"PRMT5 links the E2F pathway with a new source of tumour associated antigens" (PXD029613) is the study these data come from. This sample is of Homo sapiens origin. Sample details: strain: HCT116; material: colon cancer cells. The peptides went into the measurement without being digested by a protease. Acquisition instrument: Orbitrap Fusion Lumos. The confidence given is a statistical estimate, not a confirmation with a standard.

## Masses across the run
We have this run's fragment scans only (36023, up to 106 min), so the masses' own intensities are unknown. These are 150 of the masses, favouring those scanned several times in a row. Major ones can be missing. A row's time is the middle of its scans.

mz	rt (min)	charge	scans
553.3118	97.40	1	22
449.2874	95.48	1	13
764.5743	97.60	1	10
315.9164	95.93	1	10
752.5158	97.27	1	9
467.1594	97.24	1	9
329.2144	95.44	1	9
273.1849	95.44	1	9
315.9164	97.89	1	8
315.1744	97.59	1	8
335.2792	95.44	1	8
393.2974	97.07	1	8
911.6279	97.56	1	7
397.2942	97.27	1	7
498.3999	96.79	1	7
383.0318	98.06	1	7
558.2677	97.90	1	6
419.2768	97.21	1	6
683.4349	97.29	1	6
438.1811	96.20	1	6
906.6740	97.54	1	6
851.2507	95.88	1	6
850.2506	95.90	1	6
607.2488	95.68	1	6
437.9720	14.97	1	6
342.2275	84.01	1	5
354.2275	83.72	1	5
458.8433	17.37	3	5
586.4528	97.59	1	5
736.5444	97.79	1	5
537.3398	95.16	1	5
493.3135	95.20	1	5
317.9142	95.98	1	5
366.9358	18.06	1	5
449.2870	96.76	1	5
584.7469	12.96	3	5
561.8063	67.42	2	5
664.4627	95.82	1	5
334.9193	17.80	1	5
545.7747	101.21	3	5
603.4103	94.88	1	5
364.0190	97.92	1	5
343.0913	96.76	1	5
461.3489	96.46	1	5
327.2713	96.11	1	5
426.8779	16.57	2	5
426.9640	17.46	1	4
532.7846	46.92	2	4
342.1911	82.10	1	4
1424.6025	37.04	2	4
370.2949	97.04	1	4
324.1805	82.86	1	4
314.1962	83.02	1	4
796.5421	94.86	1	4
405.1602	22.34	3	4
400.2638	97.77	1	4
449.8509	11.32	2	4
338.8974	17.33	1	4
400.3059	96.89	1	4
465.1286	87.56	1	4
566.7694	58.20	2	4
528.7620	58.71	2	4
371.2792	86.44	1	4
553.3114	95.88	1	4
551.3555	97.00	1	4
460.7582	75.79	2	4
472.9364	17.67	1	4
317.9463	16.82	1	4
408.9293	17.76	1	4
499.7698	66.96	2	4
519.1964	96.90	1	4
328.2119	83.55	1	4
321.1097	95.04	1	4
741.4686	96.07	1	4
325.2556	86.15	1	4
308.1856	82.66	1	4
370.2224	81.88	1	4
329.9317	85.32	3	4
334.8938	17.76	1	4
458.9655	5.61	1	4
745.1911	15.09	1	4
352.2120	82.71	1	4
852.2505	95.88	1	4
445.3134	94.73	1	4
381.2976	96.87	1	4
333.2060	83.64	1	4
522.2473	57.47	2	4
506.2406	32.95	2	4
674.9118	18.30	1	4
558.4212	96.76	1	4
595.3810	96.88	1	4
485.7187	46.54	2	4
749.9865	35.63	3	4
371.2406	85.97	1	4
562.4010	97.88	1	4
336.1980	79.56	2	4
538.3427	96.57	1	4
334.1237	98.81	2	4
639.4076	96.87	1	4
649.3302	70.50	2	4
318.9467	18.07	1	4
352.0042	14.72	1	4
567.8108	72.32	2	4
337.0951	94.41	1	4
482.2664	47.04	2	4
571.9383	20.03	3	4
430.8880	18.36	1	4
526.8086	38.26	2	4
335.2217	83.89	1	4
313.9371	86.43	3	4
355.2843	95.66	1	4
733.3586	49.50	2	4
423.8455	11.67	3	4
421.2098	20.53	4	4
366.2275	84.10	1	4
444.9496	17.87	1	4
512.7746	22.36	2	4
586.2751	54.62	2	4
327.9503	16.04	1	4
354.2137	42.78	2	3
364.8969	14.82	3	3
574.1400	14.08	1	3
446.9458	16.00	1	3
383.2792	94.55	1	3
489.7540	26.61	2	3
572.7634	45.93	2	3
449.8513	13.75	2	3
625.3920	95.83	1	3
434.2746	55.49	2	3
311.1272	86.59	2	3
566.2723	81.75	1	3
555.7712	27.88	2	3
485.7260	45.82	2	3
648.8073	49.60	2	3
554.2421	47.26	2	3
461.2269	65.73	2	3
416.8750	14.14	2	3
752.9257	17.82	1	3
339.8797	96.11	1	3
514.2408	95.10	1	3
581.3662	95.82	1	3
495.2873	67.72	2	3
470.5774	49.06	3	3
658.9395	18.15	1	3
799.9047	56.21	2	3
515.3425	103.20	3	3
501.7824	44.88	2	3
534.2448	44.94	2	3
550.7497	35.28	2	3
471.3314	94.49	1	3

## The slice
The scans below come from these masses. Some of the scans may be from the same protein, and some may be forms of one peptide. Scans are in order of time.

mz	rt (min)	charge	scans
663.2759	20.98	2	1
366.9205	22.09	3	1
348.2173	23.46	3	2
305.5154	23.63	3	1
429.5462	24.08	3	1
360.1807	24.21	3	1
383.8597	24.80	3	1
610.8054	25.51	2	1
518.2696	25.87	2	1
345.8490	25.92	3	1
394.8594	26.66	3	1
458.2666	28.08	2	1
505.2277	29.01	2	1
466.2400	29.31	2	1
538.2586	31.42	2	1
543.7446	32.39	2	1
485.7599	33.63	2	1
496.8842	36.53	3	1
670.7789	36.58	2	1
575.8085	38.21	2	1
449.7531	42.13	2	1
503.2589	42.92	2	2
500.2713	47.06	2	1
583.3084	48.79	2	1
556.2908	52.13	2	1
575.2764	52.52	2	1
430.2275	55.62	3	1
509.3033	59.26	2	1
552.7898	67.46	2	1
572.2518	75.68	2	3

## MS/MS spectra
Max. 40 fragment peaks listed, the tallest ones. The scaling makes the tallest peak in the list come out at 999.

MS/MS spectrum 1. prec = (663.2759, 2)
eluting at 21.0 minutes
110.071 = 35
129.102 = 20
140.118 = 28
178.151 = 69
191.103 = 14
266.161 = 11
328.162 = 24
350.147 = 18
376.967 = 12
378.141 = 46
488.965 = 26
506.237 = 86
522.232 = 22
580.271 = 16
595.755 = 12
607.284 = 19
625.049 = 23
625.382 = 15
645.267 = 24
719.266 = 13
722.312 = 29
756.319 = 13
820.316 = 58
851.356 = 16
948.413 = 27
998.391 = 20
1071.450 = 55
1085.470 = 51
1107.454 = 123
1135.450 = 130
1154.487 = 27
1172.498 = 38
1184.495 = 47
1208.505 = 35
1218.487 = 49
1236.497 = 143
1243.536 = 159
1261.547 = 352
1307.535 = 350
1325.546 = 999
Fragment assignments:
y2 +TA: 191.103
y3 +H: 328.162
y6 +DEM[+15.9949]: 719.266
y7 +T: 820.316
y8 +K: 948.413
y9 +H: 1085.470
b3 +[-17.0265]-QEH: 378.141
b4 +K: 506.237
b5 +T: 607.284
b6 +D: 722.312
b7 +E: 851.356
b8 +M[+15.9949]: 998.391
b9 +H: 1135.450
b10 +T: 1236.497
y7-64: 756.319
b9-64: 1071.450
b10-64: 1172.498
b10-18: 1218.487
a3: 350.147
a9: 1107.454
a10: 1208.505
prec: 1325.546
immonium H: 110.071
Rank 1: [-17.0265]-QEHKTDEM[+15.9949]HTA [confident, 99%]
Source protein: Ankyrin repeat domain-containing protein 17 (ANKRD17, O75179) (or a close relative)

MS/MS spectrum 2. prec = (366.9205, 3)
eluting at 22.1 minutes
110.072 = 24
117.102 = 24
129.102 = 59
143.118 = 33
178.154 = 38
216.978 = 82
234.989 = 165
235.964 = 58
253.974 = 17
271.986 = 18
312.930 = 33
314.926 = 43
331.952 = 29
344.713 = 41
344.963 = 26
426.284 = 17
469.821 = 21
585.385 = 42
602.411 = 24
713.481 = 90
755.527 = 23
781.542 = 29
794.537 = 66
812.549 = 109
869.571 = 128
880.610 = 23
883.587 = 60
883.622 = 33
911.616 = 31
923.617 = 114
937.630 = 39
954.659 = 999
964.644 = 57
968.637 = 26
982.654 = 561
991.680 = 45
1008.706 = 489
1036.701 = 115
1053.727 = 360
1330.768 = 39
Fragment assignments:
y1 +V-[-0.9840]: 117.102
b5: 585.385
b6 +K: 713.481
b7 +V: 812.549
b8 +G: 869.571
b9 +I: 982.654
b7-18: 794.537
b8-18(2+): 426.284
b9-18: 964.644
a9: 954.659
Rank 1: AKRTKKVGIV-[-0.9840] [confident, 99%]
Source protein: Large ribosomal subunit protein eL43 (RPL37A, P61513)

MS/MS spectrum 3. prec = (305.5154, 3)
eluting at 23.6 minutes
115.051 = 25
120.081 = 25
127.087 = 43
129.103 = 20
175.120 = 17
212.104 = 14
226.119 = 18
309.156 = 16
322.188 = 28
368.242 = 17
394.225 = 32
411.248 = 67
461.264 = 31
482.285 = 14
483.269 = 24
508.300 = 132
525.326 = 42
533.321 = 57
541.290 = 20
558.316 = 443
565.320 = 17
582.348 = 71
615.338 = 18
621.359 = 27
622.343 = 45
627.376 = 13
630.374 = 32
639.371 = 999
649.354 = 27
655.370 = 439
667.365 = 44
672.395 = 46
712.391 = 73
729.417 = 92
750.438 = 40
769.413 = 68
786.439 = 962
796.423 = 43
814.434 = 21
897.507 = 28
Fragment assignments:
y2 +RF: 322.188
y5 +PPR: 672.395
y6 +G: 729.417
y7 +G: 786.439
y3-17: 461.264
y4-17: 558.316
y5-17: 655.370
y6-17: 712.391
y7-17: 769.413
b3-17: 226.119
internal GG: 115.051
internal GGP: 212.104
internal GGPP: 309.156
immonium F: 120.081
Rank 1: KGGPPRRF [confident, 99%]
Source protein: SAFB-like transcription modulator (SLTM, Q9NWH9)

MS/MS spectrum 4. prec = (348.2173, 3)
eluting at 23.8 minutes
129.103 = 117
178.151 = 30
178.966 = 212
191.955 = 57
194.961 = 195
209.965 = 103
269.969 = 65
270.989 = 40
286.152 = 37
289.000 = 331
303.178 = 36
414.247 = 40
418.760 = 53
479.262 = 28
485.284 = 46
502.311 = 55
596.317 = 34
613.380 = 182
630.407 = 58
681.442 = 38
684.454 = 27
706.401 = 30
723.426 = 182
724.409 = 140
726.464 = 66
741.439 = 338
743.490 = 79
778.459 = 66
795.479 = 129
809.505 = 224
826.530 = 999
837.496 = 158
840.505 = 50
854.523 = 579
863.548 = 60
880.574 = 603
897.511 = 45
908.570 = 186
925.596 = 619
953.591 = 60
Fragment assignments:
b2 +RE: 286.152
b3 +K: 414.247
b4 +A: 485.284
b5 +K: 613.380
b6 +Q: 741.439
b7 +L: 854.523
b8 +V: 953.591
b6-18: 723.426
b6-17: 724.409
b7-17: 837.496
b7-18(2+): 418.760
a7: 826.530
a8: 925.596
Rank 1: REKAKQLVA [confident, 99%]
Source protein: Epsin-1 (EPN1, Q9Y6I3)

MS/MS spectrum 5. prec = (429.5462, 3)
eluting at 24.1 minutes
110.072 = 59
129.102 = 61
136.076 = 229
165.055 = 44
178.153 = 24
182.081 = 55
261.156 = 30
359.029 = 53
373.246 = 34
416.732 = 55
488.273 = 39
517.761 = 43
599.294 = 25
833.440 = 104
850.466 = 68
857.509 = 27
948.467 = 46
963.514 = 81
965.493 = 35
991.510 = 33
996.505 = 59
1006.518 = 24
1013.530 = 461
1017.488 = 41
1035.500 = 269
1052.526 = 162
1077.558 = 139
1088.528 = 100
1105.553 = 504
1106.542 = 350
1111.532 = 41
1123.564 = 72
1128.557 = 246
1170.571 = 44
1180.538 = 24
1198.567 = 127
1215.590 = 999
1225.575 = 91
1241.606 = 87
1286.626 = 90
Fragment assignments:
y1 +Y: 182.081
y7: 1013.530
y8 +D: 1128.557
y9 +S: 1215.590
b8: 991.510
b9 +N: 1105.553
y7-17: 996.505
y8-17: 1111.532
y9-17: 1198.567
y9-18(2+): 599.294
b9-17: 1088.528
a8: 963.514
a9: 1077.558
prec: 1286.626
immonium Y: 136.076
Rank 1: ASDKRRNYNY [confident, 99%]
Source protein: DNA repair protein RAD50 (RAD50, Q92878)

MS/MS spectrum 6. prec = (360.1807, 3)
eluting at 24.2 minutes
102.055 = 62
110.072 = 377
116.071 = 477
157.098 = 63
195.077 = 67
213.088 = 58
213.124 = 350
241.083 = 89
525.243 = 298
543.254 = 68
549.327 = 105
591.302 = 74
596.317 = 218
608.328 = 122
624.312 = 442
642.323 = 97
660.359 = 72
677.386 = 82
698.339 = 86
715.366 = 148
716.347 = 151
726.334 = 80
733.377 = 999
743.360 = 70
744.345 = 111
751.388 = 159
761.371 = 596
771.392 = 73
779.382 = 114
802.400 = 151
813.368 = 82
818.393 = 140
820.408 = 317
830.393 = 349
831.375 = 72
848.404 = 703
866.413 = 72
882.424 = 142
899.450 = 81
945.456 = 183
Fragment assignments:
y1 +P: 116.071
y2 +P: 213.124
b4: 543.254
b5 +V: 642.323
b6 +H: 779.382
b7 +S: 866.413
b2-18: 241.083
b4-18: 525.243
b5-18: 624.312
b6-18: 761.371
b7-18: 848.404
b8-18: 945.456
a1: 102.055
a6: 751.388
immonium H: 110.072
Rank 1: EEQRVHSPP [confident, 99%]
Source protein: Mini-chromosome maintenance complex-binding protein (MCMBP, Q9BTE3)

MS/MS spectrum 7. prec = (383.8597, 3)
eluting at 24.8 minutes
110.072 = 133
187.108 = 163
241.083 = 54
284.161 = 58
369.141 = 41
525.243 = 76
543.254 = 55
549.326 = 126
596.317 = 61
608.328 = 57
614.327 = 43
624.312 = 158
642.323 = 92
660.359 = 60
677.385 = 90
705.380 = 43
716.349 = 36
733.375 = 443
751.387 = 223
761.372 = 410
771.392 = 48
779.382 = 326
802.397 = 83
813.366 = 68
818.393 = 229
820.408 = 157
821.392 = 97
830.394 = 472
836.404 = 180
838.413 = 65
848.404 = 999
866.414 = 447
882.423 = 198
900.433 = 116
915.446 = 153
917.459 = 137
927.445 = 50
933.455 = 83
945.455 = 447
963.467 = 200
Compared with scan 6, the neutral mass is about 71.04 Da heavier. Shared peaks include scan 6's b4, b5, b6 and b7. Shifted by that mass: that scan's y1 to 187.108 (y2 here), y2 to 284.161 (y3 here).
Fragment assignments:
y2 +PA: 187.108
y3 +P: 284.161
b4: 543.254
b5 +V: 642.323
b6 +H: 779.382
b7 +S: 866.414
b8 +P: 963.467
b2-18: 241.083
b3-18: 369.141
b4-18: 525.243
b5-18: 624.312
b6-18: 761.372
b7-18: 848.404
b8-18: 945.455
a5: 614.327
a6: 751.387
a7: 838.413
immonium H: 110.072
Rank 1: EEQRVHSPPA [confident, 99%]
Source protein: Mini-chromosome maintenance complex-binding protein (MCMBP, Q9BTE3)

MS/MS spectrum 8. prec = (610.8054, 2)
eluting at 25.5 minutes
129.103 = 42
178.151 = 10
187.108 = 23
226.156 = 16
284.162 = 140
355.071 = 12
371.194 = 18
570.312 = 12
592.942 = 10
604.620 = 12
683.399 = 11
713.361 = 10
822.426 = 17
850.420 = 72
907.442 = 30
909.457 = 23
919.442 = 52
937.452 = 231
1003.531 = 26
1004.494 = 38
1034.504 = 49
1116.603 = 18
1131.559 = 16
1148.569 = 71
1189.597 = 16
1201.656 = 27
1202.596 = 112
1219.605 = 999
Relative to scan 7, this peptide measures about 71.04 Da heavier. Shared peaks include scan 7's y2 and y3. Shifted by that mass: scan 7's b5 to 713.361 (b6 here), b6 to 850.420 (b7 here), b7 to 937.452 (b8 here), b8 to 1034.504 (b9 here).
Fragment assignments:
y2 +PA: 187.108
y3 +P: 284.162
y4 +S: 371.194
b6: 713.361
b7 +H: 850.420
b8 +S: 937.452
b9 +P: 1034.504
b10 +P: 1131.559
b8-18: 919.442
a7: 822.426
a8: 909.457
Rank 1: AEEQRVHSPPA [confident, 99%]
Source protein: Mini-chromosome maintenance complex-binding protein (MCMBP, Q9BTE3)

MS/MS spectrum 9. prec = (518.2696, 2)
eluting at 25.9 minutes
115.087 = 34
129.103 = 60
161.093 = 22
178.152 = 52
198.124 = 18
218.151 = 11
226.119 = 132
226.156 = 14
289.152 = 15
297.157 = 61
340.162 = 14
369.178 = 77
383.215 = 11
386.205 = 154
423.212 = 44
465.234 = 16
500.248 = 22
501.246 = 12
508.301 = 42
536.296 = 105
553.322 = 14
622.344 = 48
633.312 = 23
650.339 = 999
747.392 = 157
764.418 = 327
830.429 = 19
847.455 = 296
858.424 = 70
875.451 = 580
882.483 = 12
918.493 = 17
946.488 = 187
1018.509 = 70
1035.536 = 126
Fragment assignments:
y2 +AA: 161.093
y3 +Q: 289.152
y4 +P: 386.205
y5 +N: 500.248
b3 +REH: 423.212
b4 +L: 536.296
b5 +N: 650.339
b6 +P: 747.392
b7 +Q: 875.451
b8 +A: 946.488
y4-17: 369.178
b5-17: 633.312
b7-17: 858.424
b8-17(2+): 465.234
a4: 508.301
a5: 622.344
a7: 847.455
a8: 918.493
prec: 1035.536
internal PQ-28: 198.124
internal PQ: 226.119
internal PQA: 297.157
internal NPQ: 340.162
Rank 1: REHLNPQAA [confident, 99%]
Source protein: Transformation/transcription domain-associated protein (TRRAP, Q9Y4A5)

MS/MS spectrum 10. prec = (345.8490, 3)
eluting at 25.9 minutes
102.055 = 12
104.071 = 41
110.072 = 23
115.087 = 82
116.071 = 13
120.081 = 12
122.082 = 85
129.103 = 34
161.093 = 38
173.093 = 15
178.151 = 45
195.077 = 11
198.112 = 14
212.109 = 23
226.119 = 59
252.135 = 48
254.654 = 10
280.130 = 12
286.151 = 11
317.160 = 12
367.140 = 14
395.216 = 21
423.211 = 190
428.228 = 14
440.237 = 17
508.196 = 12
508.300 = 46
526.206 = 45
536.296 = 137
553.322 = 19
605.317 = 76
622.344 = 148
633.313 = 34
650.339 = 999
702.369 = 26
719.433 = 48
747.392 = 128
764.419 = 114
The same neutral mass as scan 9, in a different charge state and at about the same time. Recurring here: that scan's b3, b4, b5, b6 and y2.
Fragment assignments:
y2 +AA: 161.093
b2 +RE: 286.151
b3 +H: 423.211
b3(2+): 212.109
b4 +L: 536.296
b5 +N: 650.339
b6 +P: 747.392
b5-17: 633.313
b5-17(2+): 317.160
a3: 395.216
a4: 508.300
a5: 622.344
internal PQ: 226.119
immonium E: 102.055
immonium H: 110.072
Rank 1: REHLNPQAA [confident, 99%]
Source protein: Transformation/transcription domain-associated protein (TRRAP, Q9Y4A5)

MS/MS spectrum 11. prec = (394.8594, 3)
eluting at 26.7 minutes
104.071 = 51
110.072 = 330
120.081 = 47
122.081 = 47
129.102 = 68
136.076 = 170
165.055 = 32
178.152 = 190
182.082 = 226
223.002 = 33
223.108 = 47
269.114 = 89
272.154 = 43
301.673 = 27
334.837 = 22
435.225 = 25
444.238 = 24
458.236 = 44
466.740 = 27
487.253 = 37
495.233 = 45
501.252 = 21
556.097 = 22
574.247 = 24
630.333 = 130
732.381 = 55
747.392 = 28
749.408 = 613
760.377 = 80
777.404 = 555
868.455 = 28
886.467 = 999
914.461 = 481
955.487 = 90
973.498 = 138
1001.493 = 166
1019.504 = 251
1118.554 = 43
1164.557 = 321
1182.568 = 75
Fragment assignments:
y1 +Y: 182.082
y2 +S: 269.114
b4(2+): 272.154
b5 +S: 630.333
b6 +F: 777.404
b7 +H: 914.461
b8 +S: 1001.493
b8(2+): 501.252
b6-17: 760.377
a6: 749.408
a7: 886.467
a8: 973.498
prec: 1182.568
immonium H: 110.072
immonium F: 120.081
immonium Y: 136.076
Rank 1: RRTESFHSY [confident, 99%]
Source protein: BTB/POZ domain-containing protein KCTD3 (KCTD3, Q9Y597)

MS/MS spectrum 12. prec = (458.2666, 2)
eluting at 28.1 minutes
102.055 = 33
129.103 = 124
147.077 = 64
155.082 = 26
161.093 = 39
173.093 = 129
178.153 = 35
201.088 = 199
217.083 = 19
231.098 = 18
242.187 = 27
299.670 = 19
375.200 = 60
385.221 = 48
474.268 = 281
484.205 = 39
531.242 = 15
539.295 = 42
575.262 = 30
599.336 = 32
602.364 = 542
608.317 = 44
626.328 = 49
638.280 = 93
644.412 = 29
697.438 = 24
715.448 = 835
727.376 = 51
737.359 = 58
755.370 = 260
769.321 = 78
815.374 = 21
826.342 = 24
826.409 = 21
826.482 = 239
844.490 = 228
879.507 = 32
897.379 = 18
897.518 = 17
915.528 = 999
Fragment assignments:
y3 +REA: 375.200
y4 +V: 474.268
y5 +K: 602.364
y6 +I: 715.448
y7 +E: 844.490
b2 +AE: 201.088
b6: 697.438
b7 +E: 826.482
a2: 173.093
prec: 915.528
internal IK: 242.187
internal VRE: 385.221
immonium E: 102.055
Rank 1: AEIKVREA [confident, 99%]
Source protein: Epsin-1 (EPN1, Q9Y6I3) (or a close relative)

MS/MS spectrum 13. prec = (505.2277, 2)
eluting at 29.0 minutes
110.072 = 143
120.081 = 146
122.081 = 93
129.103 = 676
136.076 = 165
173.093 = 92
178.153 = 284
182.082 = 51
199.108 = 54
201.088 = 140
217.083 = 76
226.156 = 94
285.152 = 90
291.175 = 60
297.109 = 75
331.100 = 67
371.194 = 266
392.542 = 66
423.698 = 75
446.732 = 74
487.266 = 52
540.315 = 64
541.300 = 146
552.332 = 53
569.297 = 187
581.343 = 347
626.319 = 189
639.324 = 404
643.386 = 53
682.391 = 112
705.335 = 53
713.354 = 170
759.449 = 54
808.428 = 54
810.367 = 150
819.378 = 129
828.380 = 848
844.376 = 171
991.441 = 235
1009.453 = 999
Fragment assignments:
y1 +Y: 182.082
y2 +D: 297.109
b5: 569.297
b5(2+): 285.152
b6 +G: 626.319
b7 +S: 713.354
b8 +D: 828.380
b8-18: 810.367
a5: 541.300
prec: 1009.453
immonium H: 110.072
immonium F: 120.081
immonium Y: 136.076
Rank 1: ARFGHGSDY [fairly confident, 95%]
Source protein: SAFB-like transcription modulator (SLTM, Q9NWH9)

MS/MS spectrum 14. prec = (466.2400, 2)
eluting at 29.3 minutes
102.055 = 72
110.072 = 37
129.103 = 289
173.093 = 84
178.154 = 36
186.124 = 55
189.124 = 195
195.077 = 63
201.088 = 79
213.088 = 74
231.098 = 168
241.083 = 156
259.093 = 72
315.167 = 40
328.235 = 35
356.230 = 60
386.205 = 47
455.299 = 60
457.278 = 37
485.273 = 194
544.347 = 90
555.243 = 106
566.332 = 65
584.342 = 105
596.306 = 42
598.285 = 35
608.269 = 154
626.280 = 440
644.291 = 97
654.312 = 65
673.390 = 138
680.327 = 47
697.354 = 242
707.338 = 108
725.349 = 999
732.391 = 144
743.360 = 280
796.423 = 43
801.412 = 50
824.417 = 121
Fragment assignments:
y2 +VA: 189.124
y6: 544.347
y7 +E: 673.390
b2 +EE: 259.093
b6: 644.291
b7 +V: 743.360
b2-18: 241.083
b5-18: 555.243
b6-18: 626.280
b7-18: 725.349
b8-18: 824.417
a1: 102.055
a2: 231.098
internal GK: 186.124
internal EGK: 315.167
internal GKAV: 356.230
internal EGKA: 386.205
Rank 1: EEEGKAVVA [confident, 99%]
Source protein: Serine/threonine-protein phosphatase 4 regulatory subunit 3B (PPP4R3B, Q5MIZ7)

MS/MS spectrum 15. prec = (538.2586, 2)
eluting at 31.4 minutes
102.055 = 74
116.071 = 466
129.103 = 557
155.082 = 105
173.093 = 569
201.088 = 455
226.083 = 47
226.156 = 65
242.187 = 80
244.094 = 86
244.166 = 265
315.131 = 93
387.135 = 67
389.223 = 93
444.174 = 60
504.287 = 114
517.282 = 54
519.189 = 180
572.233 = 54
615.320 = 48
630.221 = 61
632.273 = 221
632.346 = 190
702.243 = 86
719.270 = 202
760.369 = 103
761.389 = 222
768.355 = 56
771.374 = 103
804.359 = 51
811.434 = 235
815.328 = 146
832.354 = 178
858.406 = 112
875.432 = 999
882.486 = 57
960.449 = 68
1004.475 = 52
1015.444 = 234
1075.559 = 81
Fragment assignments:
y1 +P: 116.071
y2 +K: 244.166
y4 +M[+15.9949]L: 504.287
y5 +Q: 632.346
y6 +E: 761.389
y7 +N: 875.432
y8 +E: 1004.475
b2 +AE: 201.088
b3 +N: 315.131
b4 +E: 444.174
b5 +Q: 572.233
b6 +M[+15.9949]: 719.270
b7 +L: 832.354
b8 +K: 960.449
y2-18: 226.156
y5-17: 615.320
y7-64: 811.434
y7-17: 858.406
b6-17: 702.243
b7-64: 768.355
b7-17: 815.328
a2: 173.093
a7: 804.359
internal EN-18: 226.083
internal LK: 242.187
internal EN: 244.094
internal M[+15.9949]LK: 389.223
internal QM[+15.9949]LK: 517.282
internal NEQM[+15.9949]: 519.189
immonium E: 102.055
Rank 1: AENEQM[+15.9949]LKP [confident, 99%]
Source protein: Transformation/transcription domain-associated protein (TRRAP, Q9Y4A5)

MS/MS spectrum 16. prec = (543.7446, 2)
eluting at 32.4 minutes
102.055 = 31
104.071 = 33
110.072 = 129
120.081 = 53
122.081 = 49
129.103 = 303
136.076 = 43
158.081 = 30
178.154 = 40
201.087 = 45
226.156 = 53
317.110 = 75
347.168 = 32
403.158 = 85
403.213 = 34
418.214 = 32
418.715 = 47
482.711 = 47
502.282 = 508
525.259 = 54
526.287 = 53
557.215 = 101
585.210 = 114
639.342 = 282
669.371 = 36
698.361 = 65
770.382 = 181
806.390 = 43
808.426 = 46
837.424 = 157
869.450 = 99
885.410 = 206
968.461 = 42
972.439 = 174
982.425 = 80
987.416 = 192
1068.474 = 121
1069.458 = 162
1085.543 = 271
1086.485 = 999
Fragment assignments:
y4: 502.282
y5 +H: 639.342
y6 +M: 770.382
y7 +D: 885.410
y8 +S: 972.439
b3 +NSD: 317.110
b5 +MH: 585.210
a5: 557.215
prec: 1086.485
immonium H: 110.072
Rank 1: NSDMHPMRV [confident, 99%]
Source protein: Serine/threonine-protein kinase 26 (STK26, Q9P289)

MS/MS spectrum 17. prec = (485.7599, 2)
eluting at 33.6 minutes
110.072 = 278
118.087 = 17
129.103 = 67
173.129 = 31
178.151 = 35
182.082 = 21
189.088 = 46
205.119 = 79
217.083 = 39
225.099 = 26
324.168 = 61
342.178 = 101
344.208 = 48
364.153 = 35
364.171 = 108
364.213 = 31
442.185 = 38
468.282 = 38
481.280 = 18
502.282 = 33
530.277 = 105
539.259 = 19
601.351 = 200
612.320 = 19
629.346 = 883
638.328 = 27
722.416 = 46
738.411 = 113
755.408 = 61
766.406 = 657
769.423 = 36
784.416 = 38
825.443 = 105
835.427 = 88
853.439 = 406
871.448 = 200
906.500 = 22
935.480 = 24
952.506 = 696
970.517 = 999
Fragment assignments:
y1 +V: 118.087
y2 +S: 205.119
y3 +H: 342.178
b4: 530.277
b5 +V: 629.346
b6 +H: 766.406
b7 +S: 853.439
y3-18: 324.168
b5-17: 612.320
b7-18: 835.427
a4: 502.282
a5: 601.351
a6: 738.411
a7: 825.443
prec: 970.517
internal HS: 225.099
immonium H: 110.072
Rank 1: REMIVHSV [confident, 99%]
Source protein: SCL-interrupting locus protein (STIL, Q15468)

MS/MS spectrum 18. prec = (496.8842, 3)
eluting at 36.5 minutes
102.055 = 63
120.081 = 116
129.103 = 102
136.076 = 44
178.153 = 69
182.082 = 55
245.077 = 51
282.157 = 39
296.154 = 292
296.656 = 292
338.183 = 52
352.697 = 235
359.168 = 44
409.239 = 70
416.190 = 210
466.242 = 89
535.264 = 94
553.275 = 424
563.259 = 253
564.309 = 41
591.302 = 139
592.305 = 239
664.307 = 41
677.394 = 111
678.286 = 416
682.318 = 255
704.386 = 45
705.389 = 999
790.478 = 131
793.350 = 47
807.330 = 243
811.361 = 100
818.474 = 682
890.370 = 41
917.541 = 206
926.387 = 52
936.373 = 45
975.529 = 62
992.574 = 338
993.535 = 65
Fragment assignments:
y1 +Y: 182.082
y2 +R: 338.183
y3 +Q: 466.242
y4 +S: 553.275
y5 +E: 682.318
y6 +E: 811.361
y7 +D: 926.387
b3 +RSD: 359.168
b4 +G: 416.190
b5 +F: 563.259
b6 +D: 678.286
b7 +E: 807.330
b8 +E: 936.373
y4-18: 535.264
y5-18: 664.307
y6-18: 793.350
immonium E: 102.055
immonium F: 120.081
immonium Y: 136.076
Rank 1: RSDGFDEESQRY [confident, 99%]
Source protein: Uncharacterized protein NKAPD1 (NKAPD1, Q6ZUT1)

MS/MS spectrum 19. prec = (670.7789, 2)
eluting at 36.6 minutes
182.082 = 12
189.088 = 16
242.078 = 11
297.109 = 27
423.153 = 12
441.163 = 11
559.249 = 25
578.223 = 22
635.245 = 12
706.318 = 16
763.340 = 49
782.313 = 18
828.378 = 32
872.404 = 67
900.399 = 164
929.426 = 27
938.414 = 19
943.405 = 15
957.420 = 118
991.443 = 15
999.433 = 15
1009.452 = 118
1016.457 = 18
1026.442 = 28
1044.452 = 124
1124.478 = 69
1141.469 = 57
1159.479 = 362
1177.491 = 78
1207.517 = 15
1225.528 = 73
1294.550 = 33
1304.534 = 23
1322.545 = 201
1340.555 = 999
Against scan 13, this peptide measures about 331.10 Da heavier. Recurring here: scan 13's y1 and y2. Moved by the same mass: scan 13's b5 to 900.399 (b8 here), b6 to 957.420 (b9 here), b7 to 1044.452 (b10 here), b8 to 1159.479 (b11 here).
Fragment assignments:
y1 +Y: 182.082
y2 +D: 297.109
y4 +GS: 441.163
y5 +H: 578.223
y6 +G: 635.245
y7 +F: 782.313
y8 +R: 938.414
y9 +A: 1009.452
y10 +D: 1124.478
y11 +T: 1225.528
b5: 559.249
b6 +F: 706.318
b7 +G: 763.340
b8 +H: 900.399
b9 +G: 957.420
b10 +S: 1044.452
b11 +D: 1159.479
y4-18: 423.153
y9-18: 991.443
y11-18: 1207.517
b10-18: 1026.442
b11-18: 1141.469
a2: 189.088
a8: 872.404
a9: 929.426
a10: 1016.457
prec: 1340.555
Rank 1: DTDARFGHGSDY [confident, 99%]
Source protein: SAFB-like transcription modulator (SLTM, Q9NWH9)

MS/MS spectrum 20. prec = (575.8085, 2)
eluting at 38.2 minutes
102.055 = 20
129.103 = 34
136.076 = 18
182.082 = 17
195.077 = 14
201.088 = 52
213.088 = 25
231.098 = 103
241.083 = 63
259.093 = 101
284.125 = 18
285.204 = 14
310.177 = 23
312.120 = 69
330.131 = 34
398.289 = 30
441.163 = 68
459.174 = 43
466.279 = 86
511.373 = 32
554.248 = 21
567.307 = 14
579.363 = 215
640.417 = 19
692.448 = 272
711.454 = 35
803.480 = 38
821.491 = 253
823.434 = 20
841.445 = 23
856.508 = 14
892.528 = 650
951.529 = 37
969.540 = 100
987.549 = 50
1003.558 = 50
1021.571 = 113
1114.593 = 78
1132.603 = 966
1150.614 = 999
Fragment assignments:
y1 +Y: 182.082
y2 +K: 310.177
y3 +R: 466.279
y4 +I: 579.363
y5 +I: 692.448
y6 +E: 821.491
y7 +A: 892.528
y8 +E: 1021.571
b2 +EE: 259.093
b3 +A: 330.131
b4 +E: 459.174
b7 +IIR: 841.445
b8 +K: 969.540
y6-18: 803.480
y8-18: 1003.558
b2-18: 241.083
b3-18: 312.120
b4-18: 441.163
b5-18: 554.248
b7-18: 823.434
b8-18: 951.529
a1: 102.055
a2: 231.098
prec: 1150.614
internal EA: 201.088
internal RK: 285.204
internal IRK: 398.289
internal IIRK: 511.373
immonium Y: 136.076
Rank 1: EEAEIIRKY [confident, 99%]
Source protein: Poly [ADP-ribose] polymerase 1 (PARP1, P09874)

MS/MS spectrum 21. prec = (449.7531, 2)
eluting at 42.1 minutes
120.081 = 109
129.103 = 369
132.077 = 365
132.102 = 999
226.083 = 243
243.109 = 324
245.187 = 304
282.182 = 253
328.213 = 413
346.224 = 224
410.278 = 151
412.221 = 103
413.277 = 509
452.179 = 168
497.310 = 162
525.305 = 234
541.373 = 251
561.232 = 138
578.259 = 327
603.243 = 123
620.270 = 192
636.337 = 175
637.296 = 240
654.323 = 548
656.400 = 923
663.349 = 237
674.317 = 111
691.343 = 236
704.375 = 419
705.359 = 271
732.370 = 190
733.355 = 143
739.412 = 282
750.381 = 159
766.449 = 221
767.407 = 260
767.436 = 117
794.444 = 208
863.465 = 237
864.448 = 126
Fragment assignments:
y1 +L: 132.102
y2 +L: 245.187
y4 +PA: 413.277
y5 +K: 541.373
y6 +D: 656.400
b2 +NQ: 243.109
b6: 654.323
b7 +L: 767.407
y7-18: 766.449
y7-17: 767.436
b2-17: 226.083
b6-17: 637.296
b7-17: 750.381
a7: 739.412
internal PAL: 282.182
internal KPAL: 410.278
internal DKPA: 412.221
Rank 1: NQDKPALL [confident, 99%]
Source protein: SCL-interrupting locus protein (STIL, Q15468)

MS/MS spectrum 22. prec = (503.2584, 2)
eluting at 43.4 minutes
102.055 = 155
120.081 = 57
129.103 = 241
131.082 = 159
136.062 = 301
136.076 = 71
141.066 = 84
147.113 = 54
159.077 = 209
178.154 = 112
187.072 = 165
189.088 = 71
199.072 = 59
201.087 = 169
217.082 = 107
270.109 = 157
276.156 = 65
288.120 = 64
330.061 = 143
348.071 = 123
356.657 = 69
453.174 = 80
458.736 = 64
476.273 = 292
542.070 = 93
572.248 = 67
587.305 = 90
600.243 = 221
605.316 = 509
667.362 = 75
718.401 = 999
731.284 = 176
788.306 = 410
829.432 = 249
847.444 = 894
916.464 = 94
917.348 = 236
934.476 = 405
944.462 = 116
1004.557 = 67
Fragment assignments:
y1 +K: 147.113
y2 +E: 276.156
y4 +SL: 476.273
y5 +E: 605.316
y6 +L: 718.401
y7 +E: 847.444
y8 +S: 934.476
b2 +AS: 159.077
b3 +E: 288.120
y1-18: 129.103
y5-18: 587.305
y7-18: 829.432
y8-18: 916.464
y8-18(2+): 458.736
b2-18: 141.066
b3-18: 270.109
a2: 131.082
internal SE-28: 189.088
internal SE-18: 199.072
internal SE: 217.082
immonium E: 102.055
Rank 1: ASELESLEK [confident, 99%]
Source protein: Kinetochore protein NDC80 homolog (NDC80, O14777)

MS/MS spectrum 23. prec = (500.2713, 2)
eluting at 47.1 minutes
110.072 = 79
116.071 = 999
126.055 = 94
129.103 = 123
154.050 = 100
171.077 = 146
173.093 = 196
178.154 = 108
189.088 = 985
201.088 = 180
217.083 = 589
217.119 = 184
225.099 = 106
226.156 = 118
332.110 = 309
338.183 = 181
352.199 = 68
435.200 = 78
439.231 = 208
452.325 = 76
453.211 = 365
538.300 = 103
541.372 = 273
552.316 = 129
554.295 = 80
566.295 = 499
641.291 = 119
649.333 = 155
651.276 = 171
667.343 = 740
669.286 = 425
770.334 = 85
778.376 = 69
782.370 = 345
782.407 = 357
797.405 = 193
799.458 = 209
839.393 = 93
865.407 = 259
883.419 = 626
Fragment assignments:
y5: 541.372
y7 +EE: 799.458
b2 +AE: 201.088
b7: 797.405
a2: 173.093
Rank 1: AEEEPKLLA [fairly confident, 90%]
Source protein: 1-phosphatidylinositol 4,5-bisphosphate phosphodiesterase beta-3 (PLCB3, Q01970)

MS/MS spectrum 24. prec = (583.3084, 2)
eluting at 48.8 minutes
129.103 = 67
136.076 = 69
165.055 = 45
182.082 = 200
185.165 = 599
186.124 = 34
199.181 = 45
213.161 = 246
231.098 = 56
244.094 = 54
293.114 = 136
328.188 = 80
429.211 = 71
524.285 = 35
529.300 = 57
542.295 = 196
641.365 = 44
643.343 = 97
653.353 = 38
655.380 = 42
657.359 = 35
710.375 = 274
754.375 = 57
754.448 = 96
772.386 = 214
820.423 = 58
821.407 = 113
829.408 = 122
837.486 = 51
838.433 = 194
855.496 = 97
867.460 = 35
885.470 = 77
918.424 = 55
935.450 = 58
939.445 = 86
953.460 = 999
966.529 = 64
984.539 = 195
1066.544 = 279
Fragment assignments:
y1 +Y: 182.082
y5: 653.353
y6 +G: 710.375
y7 +Q: 838.433
y8 +D: 953.460
y9 +L: 1066.544
b2 +VL: 213.161
b3 +D: 328.188
b6 +QGK: 641.365
b7 +I: 754.448
b8 +T: 855.496
b9 +E: 984.539
y2-18: 293.114
y7-18: 820.423
y7-17: 821.407
y8-18: 935.450
b8-18: 837.486
b9-18: 966.529
a2: 185.165
internal GK: 186.124
internal TE: 231.098
internal DQ: 244.094
internal DQGK: 429.211
immonium Y: 136.076
Rank 1: VLDQGKITEY [confident, 99%]
Source protein: ATP-binding cassette sub-family B member 10, mitochondrial (ABCB10, Q9NRK6)

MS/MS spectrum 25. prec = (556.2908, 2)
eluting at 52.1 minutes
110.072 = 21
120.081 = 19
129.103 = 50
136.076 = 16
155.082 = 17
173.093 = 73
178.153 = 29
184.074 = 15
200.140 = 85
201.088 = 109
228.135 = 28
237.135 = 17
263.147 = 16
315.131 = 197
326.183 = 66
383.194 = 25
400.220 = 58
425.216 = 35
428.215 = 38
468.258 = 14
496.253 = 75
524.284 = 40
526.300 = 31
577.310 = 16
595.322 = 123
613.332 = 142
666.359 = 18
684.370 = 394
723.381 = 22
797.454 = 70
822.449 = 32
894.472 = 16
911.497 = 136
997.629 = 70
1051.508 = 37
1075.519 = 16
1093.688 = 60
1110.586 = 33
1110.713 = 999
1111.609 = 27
Fragment assignments:
y3 +HVA: 326.183
y5 +SL: 526.300
y6 +S: 613.332
y7 +A: 684.370
y8 +I: 797.454
y9 +N: 911.497
b2 +AE: 201.088
b3 +N: 315.131
b4 +I: 428.215
y6-18: 595.322
y7-18: 666.359
y9-17: 894.472
a2: 173.093
a4: 400.220
internal NI-28: 200.140
internal NI: 228.135
internal HV: 237.135
internal SSLH: 425.216
immonium H: 110.072
Rank 1: AENIASSLHVA [confident, 99%]
Source protein: Endogenous retrovirus group 3 member 1 Env polyprotein (ERV3-1, Q14264)

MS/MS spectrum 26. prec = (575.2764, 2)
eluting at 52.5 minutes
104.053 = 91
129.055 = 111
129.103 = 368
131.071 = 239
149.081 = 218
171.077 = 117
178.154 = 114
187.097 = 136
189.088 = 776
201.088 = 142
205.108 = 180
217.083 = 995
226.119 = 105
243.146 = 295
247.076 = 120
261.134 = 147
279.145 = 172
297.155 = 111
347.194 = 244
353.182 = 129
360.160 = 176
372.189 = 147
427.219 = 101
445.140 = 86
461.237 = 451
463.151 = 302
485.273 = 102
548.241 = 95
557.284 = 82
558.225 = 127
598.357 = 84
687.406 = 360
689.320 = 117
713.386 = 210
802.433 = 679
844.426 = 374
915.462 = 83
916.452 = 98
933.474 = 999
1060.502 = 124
Fragment assignments:
y3 +KEA: 347.194
y4 +N: 461.237
y6 +LI: 687.406
y7 +D: 802.433
y8 +M: 933.474
b2 +SE: 217.083
b4 +MD: 463.151
b6 +LI: 689.320
b9 +NKE: 1060.502
y2-18: 201.088
y8-18: 915.462
y8-17: 916.452
b4-18: 445.140
b5-18: 558.225
a2: 189.088
internal NK: 243.146
internal MD: 247.076
internal MDL: 360.160
internal NKE: 372.189
internal INKE: 485.273
immonium M: 104.053
Rank 1: SEMDLINKEA [confident, 99%]
Source protein: Chromodomain-helicase-DNA-binding protein 6 (CHD6, Q8TD26)

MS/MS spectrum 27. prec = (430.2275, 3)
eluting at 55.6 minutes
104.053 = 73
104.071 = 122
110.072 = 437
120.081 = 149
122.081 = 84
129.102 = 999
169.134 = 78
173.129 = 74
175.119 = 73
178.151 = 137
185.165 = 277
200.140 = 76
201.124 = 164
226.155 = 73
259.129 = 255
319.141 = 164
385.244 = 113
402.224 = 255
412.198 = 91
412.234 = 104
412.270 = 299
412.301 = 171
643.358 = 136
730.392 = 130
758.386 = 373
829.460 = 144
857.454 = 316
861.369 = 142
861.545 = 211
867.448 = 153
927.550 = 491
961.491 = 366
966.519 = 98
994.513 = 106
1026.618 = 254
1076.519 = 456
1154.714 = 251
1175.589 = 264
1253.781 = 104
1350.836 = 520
Fragment assignments:
y2 +HY: 319.141
y7: 961.491
y8 +D: 1076.519
y9 +V: 1175.589
b7: 857.454
a2: 185.165
a7: 829.460
immonium H: 110.072
immonium F: 120.081
Rank 1: LVDERPFLHY [confident, 99%]
Source protein: UL16-binding protein 1 (ULBP1, Q9BZM6)

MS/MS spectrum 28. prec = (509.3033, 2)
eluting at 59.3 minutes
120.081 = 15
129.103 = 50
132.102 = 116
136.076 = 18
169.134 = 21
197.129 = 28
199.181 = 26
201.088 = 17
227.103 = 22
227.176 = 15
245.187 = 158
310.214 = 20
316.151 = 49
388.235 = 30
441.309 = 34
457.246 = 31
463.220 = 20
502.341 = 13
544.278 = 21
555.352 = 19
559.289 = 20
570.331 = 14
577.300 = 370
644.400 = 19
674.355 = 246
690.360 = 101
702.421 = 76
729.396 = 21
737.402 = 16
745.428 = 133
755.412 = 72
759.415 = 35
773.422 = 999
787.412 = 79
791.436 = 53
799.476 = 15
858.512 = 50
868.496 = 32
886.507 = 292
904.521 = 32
Fragment assignments:
y1 +I: 132.102
y2 +L: 245.187
y4 +PV: 441.309
b5: 577.300
b6 +P: 674.355
b7 +V: 773.422
b8 +L: 886.507
y2-18: 227.176
b2-17: 227.103
b5-18: 559.289
b7-18: 755.412
b8-18: 868.496
a7: 745.428
a8: 858.512
internal PV-28: 169.134
internal PV: 197.129
internal PVL: 310.214
immonium F: 120.081
Rank 1: KDVSFPVLI [leaning, 65%]; or KTSPYPVIL [doubtful, 20%]
The evidence is split between these peptides.

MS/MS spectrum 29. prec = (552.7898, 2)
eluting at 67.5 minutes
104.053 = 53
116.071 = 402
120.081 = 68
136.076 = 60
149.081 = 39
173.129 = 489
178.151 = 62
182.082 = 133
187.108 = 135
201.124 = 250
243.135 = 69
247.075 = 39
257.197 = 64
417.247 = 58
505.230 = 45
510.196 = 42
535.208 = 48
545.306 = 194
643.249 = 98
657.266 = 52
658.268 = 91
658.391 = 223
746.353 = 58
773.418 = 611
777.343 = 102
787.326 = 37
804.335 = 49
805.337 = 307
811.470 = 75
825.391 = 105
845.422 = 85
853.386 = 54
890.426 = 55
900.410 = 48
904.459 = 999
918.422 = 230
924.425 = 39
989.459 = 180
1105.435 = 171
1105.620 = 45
Fragment assignments:
y3 +ERL: 417.247
y4 +Q: 545.306
y5 +L: 658.391
y6 +D: 773.418
y7 +M: 904.459
b2 +SL: 201.124
a2: 173.129
internal MD: 247.075
immonium M: 104.053
Rank 1: SLMDLQERL [confident, 99%]
Source protein: Stromal interaction molecule 2 (STIM2, Q9P246)

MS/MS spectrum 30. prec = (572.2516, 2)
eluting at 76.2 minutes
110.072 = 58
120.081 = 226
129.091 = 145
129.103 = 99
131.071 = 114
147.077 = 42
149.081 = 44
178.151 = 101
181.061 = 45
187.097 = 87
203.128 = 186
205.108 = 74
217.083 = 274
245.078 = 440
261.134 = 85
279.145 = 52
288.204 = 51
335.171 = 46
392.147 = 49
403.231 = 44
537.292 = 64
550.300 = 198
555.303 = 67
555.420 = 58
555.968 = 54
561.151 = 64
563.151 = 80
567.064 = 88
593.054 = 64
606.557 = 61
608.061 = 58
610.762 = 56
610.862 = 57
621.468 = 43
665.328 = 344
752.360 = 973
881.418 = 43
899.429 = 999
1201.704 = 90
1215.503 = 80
Fragment assignments:
y2 +RL: 288.204
y3 +D: 403.231
y4 +F: 550.300
y5 +D: 665.328
y6 +S: 752.360
y7 +F: 899.429
b2 +DE: 245.078
b3 +F: 392.147
y7-18: 881.418
a2: 217.083
immonium F: 120.081
Rank 1: DEFSDFDRL [confident, 99%]
Source protein: Epsin-1 (EPN1, Q9Y6I3)

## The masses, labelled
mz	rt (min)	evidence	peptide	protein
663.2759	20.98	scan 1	[-17.0265]-QEHKTDEM[+15.9949]HTA	ANKRD17 (or a close relative)
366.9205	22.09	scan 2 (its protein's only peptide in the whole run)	AKRTKKVGIV-[-0.9840]	RPL37A (rests on one peptide)
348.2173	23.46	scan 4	REKAKQLVA	EPN1
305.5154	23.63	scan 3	KGGPPRRF	SLTM
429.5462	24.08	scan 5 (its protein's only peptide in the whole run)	ASDKRRNYNY	RAD50 (rests on one peptide)
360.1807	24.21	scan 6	EEQRVHSPP	MCMBP
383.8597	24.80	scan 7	EEQRVHSPPA	MCMBP
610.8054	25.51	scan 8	AEEQRVHSPPA	MCMBP
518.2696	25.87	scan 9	REHLNPQAA	TRRAP
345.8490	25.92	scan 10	REHLNPQAA	TRRAP
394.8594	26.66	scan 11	RRTESFHSY	KCTD3
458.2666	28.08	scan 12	AEIKVREA	EPN1 (or a close relative)
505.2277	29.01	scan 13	ARFGHGSDY	SLTM
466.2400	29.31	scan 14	EEEGKAVVA	PPP4R3B
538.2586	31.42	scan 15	AENEQM[+15.9949]LKP	TRRAP
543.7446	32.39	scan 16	NSDMHPMRV	STK26
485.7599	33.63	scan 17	REMIVHSV	STIL
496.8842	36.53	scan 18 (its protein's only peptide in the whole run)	RSDGFDEESQRY	NKAPD1 (rests on one peptide)
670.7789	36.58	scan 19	DTDARFGHGSDY	SLTM
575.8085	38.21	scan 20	EEAEIIRKY	PARP1
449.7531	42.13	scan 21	NQDKPALL	STIL
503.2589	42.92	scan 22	ASELESLEK	NDC80
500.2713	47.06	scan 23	AEEEPKLLA	PLCB3
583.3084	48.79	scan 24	VLDQGKITEY	ABCB10
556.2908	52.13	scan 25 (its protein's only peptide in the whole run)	AENIASSLHVA	ERV3-1 (rests on one peptide)
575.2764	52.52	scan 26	SEMDLINKEA	CHD6
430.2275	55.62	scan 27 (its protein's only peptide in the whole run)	LVDERPFLHY	ULBP1 (rests on one peptide)
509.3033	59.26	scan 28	KDVSFPVLI (uncertain)	-
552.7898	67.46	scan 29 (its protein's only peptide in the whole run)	SLMDLQERL	STIM2 (rests on one peptide)
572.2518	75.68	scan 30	DEFSDFDRL	EPN1

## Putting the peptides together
- Scans 3, 13 and 19: 3 peptides of SAFB-like transcription modulator (SLTM, Q9NWH9). These scans cover residues 750-761 and 1027-1034 of its 1034 residues.
- Scans 4, 12 and 30: 3 peptides of Epsin-1 (EPN1, Q9Y6I3). These scans cover residues 20-27, 124-132 and 402-410 of its 576 residues. 1 of the peptides could also come from a close relative.
- Scans 6, 7 and 8: 3 peptides of Mini-chromosome maintenance complex-binding protein (MCMBP, Q9BTE3). These scans cover residues 291-301 of its 642 residues.
- Scans 9, 10 and 15: 2 peptides of Transformation/transcription domain-associated protein (TRRAP, Q9Y4A5). These scans cover residues 726-734 and 2302-2310 of its 3859 residues.
- Scans 17 and 21: 2 peptides of SCL-interrupting locus protein (STIL, Q15468). These scans cover residues 136-143 and 493-500 of its 1287 residues.